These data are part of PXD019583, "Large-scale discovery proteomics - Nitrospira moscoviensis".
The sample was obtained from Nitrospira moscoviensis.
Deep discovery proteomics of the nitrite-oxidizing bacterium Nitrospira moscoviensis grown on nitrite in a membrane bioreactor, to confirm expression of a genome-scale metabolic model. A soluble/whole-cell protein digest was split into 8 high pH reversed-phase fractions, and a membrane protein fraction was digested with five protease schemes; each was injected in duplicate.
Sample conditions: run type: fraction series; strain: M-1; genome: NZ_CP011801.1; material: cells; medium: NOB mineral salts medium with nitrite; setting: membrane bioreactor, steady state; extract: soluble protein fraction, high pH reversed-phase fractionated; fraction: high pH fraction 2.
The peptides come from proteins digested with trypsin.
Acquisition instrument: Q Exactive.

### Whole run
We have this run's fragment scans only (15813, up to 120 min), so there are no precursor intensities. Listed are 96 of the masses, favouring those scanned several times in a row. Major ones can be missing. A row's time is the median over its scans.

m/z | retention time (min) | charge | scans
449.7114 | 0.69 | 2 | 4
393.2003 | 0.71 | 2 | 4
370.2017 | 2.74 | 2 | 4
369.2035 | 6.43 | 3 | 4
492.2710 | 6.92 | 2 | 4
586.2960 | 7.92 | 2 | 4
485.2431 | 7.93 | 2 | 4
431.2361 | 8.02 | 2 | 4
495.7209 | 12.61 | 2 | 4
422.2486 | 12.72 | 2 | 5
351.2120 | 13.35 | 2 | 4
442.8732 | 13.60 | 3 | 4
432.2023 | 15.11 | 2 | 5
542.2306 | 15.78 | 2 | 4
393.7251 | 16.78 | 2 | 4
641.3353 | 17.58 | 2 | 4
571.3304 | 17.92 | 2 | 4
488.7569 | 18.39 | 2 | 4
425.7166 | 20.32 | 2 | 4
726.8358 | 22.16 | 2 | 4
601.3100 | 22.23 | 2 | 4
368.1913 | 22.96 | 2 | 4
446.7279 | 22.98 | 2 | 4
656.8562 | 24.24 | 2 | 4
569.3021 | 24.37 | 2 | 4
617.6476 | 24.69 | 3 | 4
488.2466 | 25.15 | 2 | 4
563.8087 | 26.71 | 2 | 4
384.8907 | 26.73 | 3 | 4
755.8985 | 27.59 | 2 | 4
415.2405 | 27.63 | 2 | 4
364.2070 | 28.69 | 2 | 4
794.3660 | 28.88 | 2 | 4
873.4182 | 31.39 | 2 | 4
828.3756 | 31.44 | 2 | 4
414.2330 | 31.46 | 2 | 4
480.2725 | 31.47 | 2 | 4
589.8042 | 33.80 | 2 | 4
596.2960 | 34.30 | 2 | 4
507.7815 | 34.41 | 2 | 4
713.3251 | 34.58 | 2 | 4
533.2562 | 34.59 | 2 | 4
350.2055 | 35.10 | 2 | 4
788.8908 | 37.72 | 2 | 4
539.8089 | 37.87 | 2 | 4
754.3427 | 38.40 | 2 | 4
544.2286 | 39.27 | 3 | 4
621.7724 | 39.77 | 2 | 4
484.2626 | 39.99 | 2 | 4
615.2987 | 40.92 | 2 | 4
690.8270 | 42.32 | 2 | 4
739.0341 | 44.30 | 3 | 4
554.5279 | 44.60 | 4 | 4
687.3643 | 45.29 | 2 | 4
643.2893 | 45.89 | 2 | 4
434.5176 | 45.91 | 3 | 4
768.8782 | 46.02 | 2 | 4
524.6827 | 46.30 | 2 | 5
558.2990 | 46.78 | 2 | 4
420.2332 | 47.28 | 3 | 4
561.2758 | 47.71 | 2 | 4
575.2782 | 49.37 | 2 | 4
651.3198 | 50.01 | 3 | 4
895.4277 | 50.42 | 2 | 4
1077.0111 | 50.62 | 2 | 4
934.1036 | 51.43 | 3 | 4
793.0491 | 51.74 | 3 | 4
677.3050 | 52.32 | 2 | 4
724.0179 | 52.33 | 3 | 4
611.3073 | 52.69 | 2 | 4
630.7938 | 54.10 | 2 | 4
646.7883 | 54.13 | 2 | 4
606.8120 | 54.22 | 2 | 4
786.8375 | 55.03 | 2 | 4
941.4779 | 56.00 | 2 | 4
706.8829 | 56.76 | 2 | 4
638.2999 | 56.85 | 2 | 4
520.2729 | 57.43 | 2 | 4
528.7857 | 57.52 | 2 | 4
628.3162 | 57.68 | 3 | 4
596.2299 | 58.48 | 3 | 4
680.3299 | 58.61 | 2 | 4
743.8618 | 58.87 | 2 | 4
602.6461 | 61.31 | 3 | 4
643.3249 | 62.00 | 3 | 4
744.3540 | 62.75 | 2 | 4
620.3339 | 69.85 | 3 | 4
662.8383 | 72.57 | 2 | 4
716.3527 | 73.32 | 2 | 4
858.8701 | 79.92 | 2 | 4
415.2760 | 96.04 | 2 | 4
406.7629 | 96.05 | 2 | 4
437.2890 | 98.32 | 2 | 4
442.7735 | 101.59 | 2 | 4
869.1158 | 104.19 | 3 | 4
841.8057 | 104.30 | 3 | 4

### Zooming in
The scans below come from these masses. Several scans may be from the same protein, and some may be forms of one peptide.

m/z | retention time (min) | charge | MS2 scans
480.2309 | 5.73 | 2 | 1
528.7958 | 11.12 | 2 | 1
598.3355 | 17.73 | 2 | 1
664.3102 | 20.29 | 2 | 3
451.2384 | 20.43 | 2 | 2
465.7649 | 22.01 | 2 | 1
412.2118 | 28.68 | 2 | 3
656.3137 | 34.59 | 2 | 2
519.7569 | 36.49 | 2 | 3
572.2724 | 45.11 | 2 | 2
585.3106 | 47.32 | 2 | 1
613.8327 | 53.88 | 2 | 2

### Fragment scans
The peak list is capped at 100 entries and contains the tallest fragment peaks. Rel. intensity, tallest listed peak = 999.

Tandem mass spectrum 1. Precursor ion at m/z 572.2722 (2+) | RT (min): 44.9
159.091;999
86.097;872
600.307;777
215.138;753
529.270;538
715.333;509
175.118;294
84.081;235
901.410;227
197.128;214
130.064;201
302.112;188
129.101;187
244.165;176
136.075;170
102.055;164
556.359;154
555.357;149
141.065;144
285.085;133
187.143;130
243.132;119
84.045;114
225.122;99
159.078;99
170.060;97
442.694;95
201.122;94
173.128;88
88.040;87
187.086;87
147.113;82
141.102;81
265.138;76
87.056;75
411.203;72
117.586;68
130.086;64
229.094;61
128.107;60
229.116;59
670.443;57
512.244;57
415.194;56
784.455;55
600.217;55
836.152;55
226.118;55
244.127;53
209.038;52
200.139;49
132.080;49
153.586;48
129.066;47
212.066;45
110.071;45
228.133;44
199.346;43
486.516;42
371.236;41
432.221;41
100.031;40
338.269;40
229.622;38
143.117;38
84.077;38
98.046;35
Possible sequences:
1. ELWDAPQER	99%
Source protein: Light-independent protochlorophyllide reductase subunit B-like C-terminal domain-containing protein (NITMOv2_0362, A0A0K2G763)
Matched peaks: 84.045 (imm(E-H2O)), 86.097 (imm(L/I)), 88.040 (imm(D)), 102.055 (a1), 159.091 (imm(W)), 175.118 (y1), 215.138 (a2), 225.122 (b2-H2O), 226.118 (int PQ), 243.132 (b2), 265.138 (y4²⁺), 302.112 (int WD), 411.203 (b3-H2O), 415.194 (y3-NH3), 432.221 (y3), 442.694 (y7-NH3²⁺), 512.244 (y4-NH3), 529.270 (y4), 600.307 (y5), 715.333 (y6), 901.410 (y7)

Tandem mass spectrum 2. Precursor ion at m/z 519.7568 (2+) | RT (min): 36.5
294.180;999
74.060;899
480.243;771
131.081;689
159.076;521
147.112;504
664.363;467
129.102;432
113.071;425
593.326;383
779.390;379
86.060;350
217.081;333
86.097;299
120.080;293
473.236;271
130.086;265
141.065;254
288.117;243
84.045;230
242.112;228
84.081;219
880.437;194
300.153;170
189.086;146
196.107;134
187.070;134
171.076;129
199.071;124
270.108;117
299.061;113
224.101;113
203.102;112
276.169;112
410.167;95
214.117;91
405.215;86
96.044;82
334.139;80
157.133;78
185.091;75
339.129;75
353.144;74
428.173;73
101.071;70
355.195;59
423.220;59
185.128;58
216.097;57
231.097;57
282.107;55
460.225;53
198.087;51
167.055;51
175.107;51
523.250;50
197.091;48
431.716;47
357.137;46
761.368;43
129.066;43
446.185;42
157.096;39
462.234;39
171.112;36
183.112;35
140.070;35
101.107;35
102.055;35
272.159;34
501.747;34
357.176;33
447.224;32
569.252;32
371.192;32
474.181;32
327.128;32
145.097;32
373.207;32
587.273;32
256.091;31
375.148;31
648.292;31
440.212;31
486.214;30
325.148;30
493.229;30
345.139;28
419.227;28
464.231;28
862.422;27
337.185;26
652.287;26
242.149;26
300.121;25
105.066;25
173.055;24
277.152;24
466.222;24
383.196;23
Possible sequences:
1. GTTDAIGEFK	99%
Source protein: Putative Ferredoxin-NADP(+) reductase (NITMOv2_2087, A0A0K2GCC5)
Matched peaks: 74.060 (imm(T)), 84.045 (imm(E-H2O)), 84.081 (imm(K-NH3)), 86.097 (imm(L/I)), 101.107 (imm(K)), 102.055 (imm(E)), 120.080 (imm(F)), 129.102 (y1-H2O), 130.086 (y1-NH3), 131.081 (a2), 141.065 (b2-H2O), 147.112 (y1), 157.133 (int AI-CO), 159.076 (b2), 171.112 (int IG), 175.107 (int TT-CO), 185.091 (int TT-H2O), 185.128 (int AI), 187.070 (int DA), 189.086 (int TD-CO), 199.071 (int TD-H2O), 203.102 (int TT), 217.081 (int TD), 242.112 (b3-H2O), 242.149 (int AIG), 270.108 (int TDA-H2O), 276.169 (y2-H2O), 277.152 (y2-NH3), 288.117 (int TDA), 294.180 (y2), 300.153 (int DAI), 334.139 (int GEF), 357.137 (b4-H2O), 357.176 (int DAIG), 371.192 (int AIGE), 375.148 (b4), 405.215 (y3-H2O), 423.220 (y3), 428.173 (b5-H2O), 431.716 (y8-H2O²⁺), 446.185 (b5), 447.224 (int IGEF), 462.234 (y4-H2O), 480.243 (y4), 593.326 (y5), 664.363 (y6), 779.390 (y7), 862.422 (y8-H2O), 880.437 (y8)

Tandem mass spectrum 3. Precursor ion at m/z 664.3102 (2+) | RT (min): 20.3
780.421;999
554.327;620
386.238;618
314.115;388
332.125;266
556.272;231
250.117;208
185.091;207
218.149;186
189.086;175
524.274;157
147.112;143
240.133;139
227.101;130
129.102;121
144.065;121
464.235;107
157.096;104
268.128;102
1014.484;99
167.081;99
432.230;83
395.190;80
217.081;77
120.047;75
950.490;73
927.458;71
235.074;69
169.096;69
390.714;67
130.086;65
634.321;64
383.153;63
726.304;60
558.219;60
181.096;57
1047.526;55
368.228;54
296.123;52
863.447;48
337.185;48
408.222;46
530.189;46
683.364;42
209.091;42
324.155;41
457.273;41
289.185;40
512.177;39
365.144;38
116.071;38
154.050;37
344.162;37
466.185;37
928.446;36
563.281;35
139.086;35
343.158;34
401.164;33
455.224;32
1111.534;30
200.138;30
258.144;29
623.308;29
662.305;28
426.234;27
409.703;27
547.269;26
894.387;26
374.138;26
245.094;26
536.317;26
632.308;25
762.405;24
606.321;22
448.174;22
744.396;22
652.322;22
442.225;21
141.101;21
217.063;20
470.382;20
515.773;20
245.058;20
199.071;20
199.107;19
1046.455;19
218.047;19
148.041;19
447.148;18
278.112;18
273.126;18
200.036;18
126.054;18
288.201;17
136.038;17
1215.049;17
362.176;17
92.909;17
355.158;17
Possible sequences:
1. DTPSM[Oxidation]PEPAPAAK	99%
Source protein: LysM domain-containing protein (NITMOv2_2298, A0A0K2GCW8)
Matched peaks: 129.102 (y1-H2O), 130.086 (y1-NH3), 141.101 (int PA-CO), 147.112 (y1), 157.096 (int PS-CO), 167.081 (int PS-H2O), 169.096 (int PA), 181.096 (int TP-H2O), 185.091 (int PS), 189.086 (a2), 199.071 (b2-H2O), 199.107 (int TP), 200.138 (y2-H2O), 209.091 (int PE-H2O), 217.063 (int SM[Oxidation]-H2O), 217.081 (b2), 218.149 (y2), 227.101 (int PE), 235.074 (int SM[Oxidation]), 240.133 (int APA), 245.094 (int M[Oxidation]P), 289.185 (y3), 296.123 (b3-H2O), 314.115 (int PSM[Oxidation]-H2O), 324.155 (int PEP), 332.125 (int PSM[Oxidation]), 337.185 (int PAPA), 368.228 (y4-H2O), 374.138 (int M[Oxidation]PE), 383.153 (b4-H2O), 386.238 (y4), 390.714 (y8²⁺), 395.190 (int PEPA), 401.164 (b4), 408.222 (int PAPAA), 432.230 (y9-CH4SO²⁺), 455.224 (y9-H2O²⁺), 457.273 (y5), 464.235 (y9²⁺), 524.274 (y11-CH4SO²⁺), 530.189 (b5-H2O), 547.269 (y11-H2O²⁺), 554.327 (y6), 556.272 (y11²⁺), 558.219 (int PSM[Oxidation]PE), 563.281 (int PEPAPA), 632.308 (parent-CH4SO²⁺), 683.364 (y7), 762.405 (y8-H2O), 780.421 (y8), 927.458 (y9), 950.490 (y10-CH4SO), 1014.484 (y10), 1111.534 (y11)

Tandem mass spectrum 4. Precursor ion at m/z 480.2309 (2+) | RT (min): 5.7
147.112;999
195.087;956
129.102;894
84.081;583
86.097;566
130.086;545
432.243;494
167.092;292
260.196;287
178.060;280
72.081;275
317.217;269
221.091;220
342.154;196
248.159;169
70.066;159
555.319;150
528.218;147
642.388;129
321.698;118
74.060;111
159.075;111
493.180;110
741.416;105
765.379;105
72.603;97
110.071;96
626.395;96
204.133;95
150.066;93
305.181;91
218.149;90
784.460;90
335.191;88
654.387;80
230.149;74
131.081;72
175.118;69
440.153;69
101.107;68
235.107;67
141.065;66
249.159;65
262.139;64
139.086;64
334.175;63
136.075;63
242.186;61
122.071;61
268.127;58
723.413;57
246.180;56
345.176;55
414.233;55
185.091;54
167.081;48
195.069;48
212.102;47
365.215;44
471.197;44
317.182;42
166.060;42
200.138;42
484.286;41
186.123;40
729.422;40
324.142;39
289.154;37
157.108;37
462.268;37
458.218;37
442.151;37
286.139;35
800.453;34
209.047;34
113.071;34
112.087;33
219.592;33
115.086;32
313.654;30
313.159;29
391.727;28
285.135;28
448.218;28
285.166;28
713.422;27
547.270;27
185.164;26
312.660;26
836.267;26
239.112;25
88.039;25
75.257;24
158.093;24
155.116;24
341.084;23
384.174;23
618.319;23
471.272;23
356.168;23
Possible sequences:
1. GHFADPSTK	99%
Source protein: Light-independent protochlorophyllide reductase subunit B-like C-terminal domain-containing protein (NITMOv2_0362, A0A0K2G763)
Matched peaks: 70.066 (imm(P)), 74.060 (imm(T)), 84.081 (imm(K-NH3)), 88.039 (imm(D)), 101.107 (imm(K)), 110.071 (imm(H)), 129.102 (y1-H2O), 130.086 (y1-NH3), 147.112 (y1), 167.092 (a2), 195.087 (b2), 230.149 (y2-H2O), 248.159 (y2), 268.127 (int PST-H2O), 286.139 (int PST), 317.182 (y3-H2O), 324.142 (b3-H2O), 335.191 (y3), 342.154 (b3), 356.168 (int HFA), 414.233 (y4-H2O), 432.243 (y4), 471.197 (int HFAD), 528.218 (b5), 547.270 (y5), 765.379 (y7)

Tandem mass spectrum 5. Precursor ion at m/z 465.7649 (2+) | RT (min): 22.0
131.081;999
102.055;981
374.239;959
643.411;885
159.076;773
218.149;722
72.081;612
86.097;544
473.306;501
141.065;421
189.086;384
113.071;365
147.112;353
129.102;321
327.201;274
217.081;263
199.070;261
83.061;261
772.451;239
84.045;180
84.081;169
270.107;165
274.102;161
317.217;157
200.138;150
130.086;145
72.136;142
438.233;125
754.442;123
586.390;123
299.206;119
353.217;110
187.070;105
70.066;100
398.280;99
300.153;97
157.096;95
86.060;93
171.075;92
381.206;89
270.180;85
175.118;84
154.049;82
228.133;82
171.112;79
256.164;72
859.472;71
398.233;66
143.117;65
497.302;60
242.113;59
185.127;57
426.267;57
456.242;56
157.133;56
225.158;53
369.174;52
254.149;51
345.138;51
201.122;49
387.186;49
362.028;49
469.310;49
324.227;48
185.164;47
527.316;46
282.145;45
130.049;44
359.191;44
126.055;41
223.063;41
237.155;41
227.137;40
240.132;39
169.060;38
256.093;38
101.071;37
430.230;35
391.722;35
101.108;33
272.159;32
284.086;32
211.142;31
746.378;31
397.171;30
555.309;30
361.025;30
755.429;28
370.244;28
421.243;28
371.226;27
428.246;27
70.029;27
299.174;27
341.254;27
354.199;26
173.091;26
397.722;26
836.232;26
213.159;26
Possible sequences:
1. ASEGLVGVAK	99%
Source protein: Putative Ferredoxin-NADP(+) reductase (NITMOv2_2087, A0A0K2GCC5)
Matched peaks: 72.081 (imm(V)), 84.045 (imm(E-H2O)), 84.081 (imm(K-NH3)), 86.097 (imm(L/I)), 101.108 (imm(K)), 102.055 (imm(E)), 129.102 (y1-H2O), 130.086 (y1-NH3), 131.081 (a2), 141.065 (b2-H2O), 143.117 (int GL-CO), 147.112 (y1), 157.096 (int VG), 159.076 (b2), 169.060 (int EG-H2O), 171.112 (int GL), 185.164 (int LV-CO), 187.070 (int EG), 189.086 (int SE-CO), 199.070 (int SE-H2O), 200.138 (y2-H2O), 201.122 (y2-NH3), 213.159 (int LV), 217.081 (int SE), 218.149 (y2), 228.133 (int GVA), 237.155 (y5²⁺), 256.093 (int SEG-H2O), 256.164 (int VGV), 270.107 (b3-H2O), 270.180 (int GLV), 274.102 (int SEG), 282.145 (int EGL-H2O), 299.206 (y3-H2O), 300.153 (int EGL), 317.217 (y3), 327.201 (int GLVG), 345.138 (b4), 374.239 (y4), 387.186 (int SEGL), 421.243 (y9-H2O²⁺), 473.306 (y5), 586.390 (y6), 643.411 (y7), 754.442 (y8-H2O), 755.429 (y8-NH3), 772.451 (y8)

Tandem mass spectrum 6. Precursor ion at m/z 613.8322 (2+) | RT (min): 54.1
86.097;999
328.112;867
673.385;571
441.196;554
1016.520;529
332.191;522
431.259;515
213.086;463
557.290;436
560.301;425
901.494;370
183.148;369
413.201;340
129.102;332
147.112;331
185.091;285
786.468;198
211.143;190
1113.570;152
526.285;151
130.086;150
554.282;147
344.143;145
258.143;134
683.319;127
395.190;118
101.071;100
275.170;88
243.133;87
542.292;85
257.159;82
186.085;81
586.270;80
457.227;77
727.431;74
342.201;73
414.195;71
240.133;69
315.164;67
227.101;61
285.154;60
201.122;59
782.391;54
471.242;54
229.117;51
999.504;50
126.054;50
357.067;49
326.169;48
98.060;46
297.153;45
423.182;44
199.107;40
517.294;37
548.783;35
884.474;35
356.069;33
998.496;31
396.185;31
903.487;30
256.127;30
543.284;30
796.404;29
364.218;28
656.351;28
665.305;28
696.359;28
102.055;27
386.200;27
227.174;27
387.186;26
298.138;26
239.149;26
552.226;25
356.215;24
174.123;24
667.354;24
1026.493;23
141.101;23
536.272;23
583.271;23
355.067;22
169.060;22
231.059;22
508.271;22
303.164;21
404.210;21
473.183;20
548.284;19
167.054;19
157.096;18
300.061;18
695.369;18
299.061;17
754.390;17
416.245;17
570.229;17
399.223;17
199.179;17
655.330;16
Possible sequences:
1. LPDDIIEVGQK	99%
Source protein: LysM domain-containing protein (NITMOv2_2298, A0A0K2GCW8)
Matched peaks: 86.097 (imm(L/I)), 101.071 (imm(Q)), 102.055 (imm(E)), 129.102 (y1-H2O), 130.086 (y1-NH3), 147.112 (y1), 157.096 (int VG), 183.148 (a2), 185.091 (int PD-CO), 186.085 (int GQ), 199.179 (int II-CO), 201.122 (int DI-CO), 211.143 (b2), 213.086 (int PD), 227.174 (int II), 229.117 (int DI), 231.059 (int DD), 243.133 (int IE), 257.159 (y2-H2O), 258.143 (y2-NH3), 275.170 (y2), 285.154 (int VGQ), 315.164 (y3-NH3), 326.169 (b3), 328.112 (int PDD), 332.191 (y3), 342.201 (int DII), 344.143 (int DDI), 356.215 (int IIE), 399.223 (int IEVG), 413.201 (a4), 414.195 (int EVGQ), 423.182 (b4-H2O), 431.259 (y4), 441.196 (b4), 457.227 (int DDII), 471.242 (int DIIE), 526.285 (a5), 536.272 (b5-H2O), 542.292 (y5-H2O), 548.284 (y10-H2O²⁺), 554.282 (b5), 557.290 (y10²⁺), 560.301 (y5), 673.385 (y6), 683.319 (int PDDIIE), 786.468 (y7), 796.404 (b7), 884.474 (y8-NH3), 901.494 (y8), 1016.520 (y9), 1113.570 (y10)

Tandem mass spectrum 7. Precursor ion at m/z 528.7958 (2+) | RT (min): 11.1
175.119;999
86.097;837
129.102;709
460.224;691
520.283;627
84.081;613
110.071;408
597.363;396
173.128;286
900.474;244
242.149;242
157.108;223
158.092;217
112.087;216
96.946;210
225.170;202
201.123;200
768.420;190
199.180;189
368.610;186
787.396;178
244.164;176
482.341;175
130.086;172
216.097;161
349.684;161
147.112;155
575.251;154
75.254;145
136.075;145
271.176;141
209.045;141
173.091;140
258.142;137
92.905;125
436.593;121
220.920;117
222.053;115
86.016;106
Possible sequences:
1. RILVDGNNR	99%
Source protein: Putative Ferredoxin-NADP(+) reductase (NITMOv2_2087, A0A0K2GCC5)
Matched peaks: 86.097 (imm(L/I)), 112.087 (imm(R-NH3)), 157.108 (y1-H2O), 158.092 (y1-NH3), 175.119 (y1), 460.224 (y4), 482.341 (b4), 520.283 (parent-NH3²⁺), 575.251 (y5), 597.363 (b5), 768.420 (b7), 787.396 (y7), 900.474 (y8)

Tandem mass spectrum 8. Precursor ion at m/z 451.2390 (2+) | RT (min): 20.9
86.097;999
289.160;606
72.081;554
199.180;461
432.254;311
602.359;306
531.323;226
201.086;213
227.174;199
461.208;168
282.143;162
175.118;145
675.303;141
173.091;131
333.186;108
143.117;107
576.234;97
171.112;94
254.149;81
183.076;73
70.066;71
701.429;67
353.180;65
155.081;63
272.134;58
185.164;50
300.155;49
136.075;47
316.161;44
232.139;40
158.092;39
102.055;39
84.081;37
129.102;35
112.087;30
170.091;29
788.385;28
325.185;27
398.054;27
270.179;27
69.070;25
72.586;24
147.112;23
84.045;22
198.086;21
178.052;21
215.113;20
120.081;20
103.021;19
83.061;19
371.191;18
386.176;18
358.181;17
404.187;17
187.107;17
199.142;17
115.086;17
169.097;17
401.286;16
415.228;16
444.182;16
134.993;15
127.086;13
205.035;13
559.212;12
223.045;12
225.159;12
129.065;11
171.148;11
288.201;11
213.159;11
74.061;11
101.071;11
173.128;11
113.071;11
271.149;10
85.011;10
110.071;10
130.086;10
Possible sequences:
1. ILVDGN[Deamidated]NR	99%
Source protein: Putative Ferredoxin-NADP(+) reductase (NITMOv2_2087, A0A0K2GCC5)
Matched peaks: 72.081 (imm(V)), 86.097 (imm(L/I)), 112.087 (imm(R-NH3)), 158.092 (y1-NH3), 175.118 (y1), 185.164 (int LV-CO), 199.180 (a2), 213.159 (int LV), 227.174 (b2), 271.149 (y2-H2O), 272.134 (y2-NH3), 289.160 (y2), 386.176 (y3-H2O), 404.187 (y3), 444.182 (y4-NH3), 461.208 (y4), 559.212 (y5-NH3), 576.234 (y5), 675.303 (y6), 788.385 (y7)

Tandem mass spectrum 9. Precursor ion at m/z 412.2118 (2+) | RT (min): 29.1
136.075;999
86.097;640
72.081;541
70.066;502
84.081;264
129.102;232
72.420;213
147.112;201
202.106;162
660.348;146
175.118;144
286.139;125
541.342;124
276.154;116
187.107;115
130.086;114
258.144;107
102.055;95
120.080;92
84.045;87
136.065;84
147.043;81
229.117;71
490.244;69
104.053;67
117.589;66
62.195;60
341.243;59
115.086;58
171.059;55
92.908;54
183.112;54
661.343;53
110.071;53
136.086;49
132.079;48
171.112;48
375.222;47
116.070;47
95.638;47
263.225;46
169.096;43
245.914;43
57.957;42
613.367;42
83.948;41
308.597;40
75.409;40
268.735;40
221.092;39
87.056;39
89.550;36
Possible sequences:
1. YGIDVEK	99%
Source protein: LysM domain-containing protein (NITMOv2_2298, A0A0K2GCW8)
Matched peaks: 72.081 (imm(V)), 84.045 (imm(E-H2O)), 84.081 (imm(K-NH3)), 86.097 (imm(L/I)), 102.055 (imm(E)), 129.102 (y1-H2O), 130.086 (y1-NH3), 136.075 (imm(Y)), 147.112 (y1), 171.112 (int GI), 221.092 (b2), 229.117 (int ID), 258.144 (y2-H2O), 276.154 (y2), 286.139 (int GID), 375.222 (y3), 490.244 (y4), 660.348 (y6)

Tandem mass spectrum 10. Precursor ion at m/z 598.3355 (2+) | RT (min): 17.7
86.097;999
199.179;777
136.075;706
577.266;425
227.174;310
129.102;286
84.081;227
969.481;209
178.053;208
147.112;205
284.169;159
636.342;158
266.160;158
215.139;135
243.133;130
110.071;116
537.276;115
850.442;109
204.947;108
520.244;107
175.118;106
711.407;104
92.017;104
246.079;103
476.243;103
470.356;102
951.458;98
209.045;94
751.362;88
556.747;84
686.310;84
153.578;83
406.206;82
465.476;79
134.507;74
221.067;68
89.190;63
Possible sequences:
1. ILEEAEKVHK	90%
Source protein: Putative Ferredoxin-NADP(+) reductase (NITMOv2_2087, A0A0K2GCC5)
Matched peaks: 84.081 (imm(K-NH3)), 86.097 (imm(L/I)), 110.071 (imm(H)), 129.102 (y1-H2O), 147.112 (y1), 199.179 (a2), 215.139 (int LE-CO), 227.174 (b2), 243.133 (int LE), 266.160 (y2-H2O), 284.169 (y2), 476.243 (y8-H2O²⁺), 711.407 (y6), 969.481 (y8)

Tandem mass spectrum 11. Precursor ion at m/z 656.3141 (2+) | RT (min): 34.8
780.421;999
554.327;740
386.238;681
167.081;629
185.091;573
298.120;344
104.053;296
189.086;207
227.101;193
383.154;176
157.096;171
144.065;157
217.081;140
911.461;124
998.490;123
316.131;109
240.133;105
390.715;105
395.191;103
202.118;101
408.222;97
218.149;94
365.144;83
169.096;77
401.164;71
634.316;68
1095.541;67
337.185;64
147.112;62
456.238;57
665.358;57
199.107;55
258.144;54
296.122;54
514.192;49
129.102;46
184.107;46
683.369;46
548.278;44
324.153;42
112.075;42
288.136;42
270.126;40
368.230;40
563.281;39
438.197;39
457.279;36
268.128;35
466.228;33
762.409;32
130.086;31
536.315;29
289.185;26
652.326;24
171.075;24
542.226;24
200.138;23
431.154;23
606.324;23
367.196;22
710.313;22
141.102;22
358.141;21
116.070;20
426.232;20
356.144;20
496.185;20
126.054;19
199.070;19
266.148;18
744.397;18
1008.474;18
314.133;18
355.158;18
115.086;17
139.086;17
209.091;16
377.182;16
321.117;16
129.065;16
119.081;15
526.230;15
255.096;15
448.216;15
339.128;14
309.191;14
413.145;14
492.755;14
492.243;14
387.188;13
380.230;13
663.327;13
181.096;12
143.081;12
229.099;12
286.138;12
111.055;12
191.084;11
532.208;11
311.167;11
Relative to scan 3, this peptide measures about 15.99 Da lighter. Shared peaks include scan 3's y2, y3, y4, y5, y6, y7, y8 and y8²⁺. Shifted by that mass, divided by the ion's charge: scan 3's y9 to 911.461, y9²⁺ to 456.238, y10 to 998.490, y11 to 1095.541, y11²⁺ to 548.278.
Possible sequences:
1. DTPSMPEPAPAAK	99%
Source protein: LysM domain-containing protein (NITMOv2_2298, A0A0K2GCW8)
Matched peaks: 104.053 (imm(M)), 115.086 (int AA-CO), 129.102 (y1-H2O), 130.086 (y1-NH3), 141.102 (int PA-CO), 143.081 (int AA), 147.112 (y1), 157.096 (int PS-CO), 167.081 (int PS-H2O), 169.096 (int PA), 181.096 (int TP-H2O), 185.091 (int PS), 189.086 (a2), 199.070 (b2-H2O), 199.107 (int TP), 200.138 (y2-H2O), 209.091 (int PE-H2O), 217.081 (b2), 218.149 (y2), 227.101 (int PE), 229.099 (int MP), 240.133 (int APA), 266.148 (int PAP), 286.138 (a3), 289.185 (y3), 296.122 (b3-H2O), 298.120 (int PSM-H2O), 311.167 (int APAA), 314.133 (b3), 316.131 (int PSM), 324.153 (int PEP), 337.185 (int PAPA), 358.141 (int MPE), 368.230 (y4-H2O), 383.154 (b4-H2O), 386.238 (y4), 390.715 (y8²⁺), 395.191 (int PEPA), 401.164 (b4), 408.222 (int PAPAA), 456.238 (y9²⁺), 457.279 (y5), 492.243 (int PEPAP), 514.192 (b5-H2O), 532.208 (b5), 542.226 (int PSMPE), 548.278 (y11²⁺), 554.327 (y6), 563.281 (int PEPAPA), 665.358 (y7-H2O), 683.369 (y7), 762.409 (y8-H2O), 780.421 (y8), 911.461 (y9), 998.490 (y10), 1095.541 (y11)

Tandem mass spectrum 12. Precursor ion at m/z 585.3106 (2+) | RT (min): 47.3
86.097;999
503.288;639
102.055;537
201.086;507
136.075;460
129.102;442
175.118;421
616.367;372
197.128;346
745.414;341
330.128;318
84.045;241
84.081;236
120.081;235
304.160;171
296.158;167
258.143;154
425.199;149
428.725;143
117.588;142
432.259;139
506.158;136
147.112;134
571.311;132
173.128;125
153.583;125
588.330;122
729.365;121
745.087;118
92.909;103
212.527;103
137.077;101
Possible sequences:
1. [Gln->pyro-Glu]-QIAEEIAKER	99%
Source protein: Light-independent protochlorophyllide reductase subunit B-like C-terminal domain-containing protein (NITMOv2_0362, A0A0K2G763)
Matched peaks: 84.045 (a1), 84.081 (imm(K-NH3)), 86.097 (imm(L/I)), 102.055 (imm(E)), 175.118 (y1), 197.128 (a2), 201.086 (int AE), 258.143 (int KE), 296.158 (b3), 304.160 (y2), 330.128 (int AEE), 425.199 (b4), 428.725 (y7-H2O²⁺), 432.259 (y3), 503.288 (y4), 616.367 (y5), 745.414 (y6)

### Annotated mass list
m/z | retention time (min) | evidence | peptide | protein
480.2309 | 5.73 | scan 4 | GHFADPSTK | Light-independent protochlorophyllide reductase subunit B-like C-terminal domain-containing protein (A0A0K2G763)
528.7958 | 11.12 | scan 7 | RILVDGNNR | Putative Ferredoxin-NADP(+) reductase (A0A0K2GCC5)
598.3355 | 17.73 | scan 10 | ILEEAEKVHK | Putative Ferredoxin-NADP(+) reductase (A0A0K2GCC5)
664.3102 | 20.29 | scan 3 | DTPSM[Oxidation]PEPAPAAK | LysM domain-containing protein (A0A0K2GCW8)
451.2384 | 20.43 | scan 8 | ILVDGN[Deamidated]NR | Putative Ferredoxin-NADP(+) reductase (A0A0K2GCC5)
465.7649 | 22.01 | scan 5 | ASEGLVGVAK | Putative Ferredoxin-NADP(+) reductase (A0A0K2GCC5)
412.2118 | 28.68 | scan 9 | YGIDVEK | LysM domain-containing protein (A0A0K2GCW8)
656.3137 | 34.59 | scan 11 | DTPSMPEPAPAAK | LysM domain-containing protein (A0A0K2GCW8)
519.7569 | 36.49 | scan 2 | GTTDAIGEFK | Putative Ferredoxin-NADP(+) reductase (A0A0K2GCC5)
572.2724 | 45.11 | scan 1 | ELWDAPQER | Light-independent protochlorophyllide reductase subunit B-like C-terminal domain-containing protein (A0A0K2G763)
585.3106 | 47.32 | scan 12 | [Gln->pyro-Glu]-QIAEEIAKER | Light-independent protochlorophyllide reductase subunit B-like C-terminal domain-containing protein (A0A0K2G763)
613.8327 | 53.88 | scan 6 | LPDDIIEVGQK | LysM domain-containing protein (A0A0K2GCW8)

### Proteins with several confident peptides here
- Scans 1, 4 and 12: 3 peptides of Light-independent protochlorophyllide reductase subunit B-like C-terminal domain-containing protein (NITMOv2_0362, A0A0K2G763). These scans cover residues 108-117, 196-204 and 300-308 of its 333 residues.
- Scans 2, 5, 7, 8 and 10: 5 peptides of Putative Ferredoxin-NADP(+) reductase (NITMOv2_2087, A0A0K2GCC5). These scans cover residues 255-263, 357-366 and 415-434 of its 450 residues.
- Scans 3, 6, 9 and 11: 3 peptides of LysM domain-containing protein (NITMOv2_2298, A0A0K2GCW8). These scans cover residues 156-168, 189-195 and 202-212 of its 218 residues.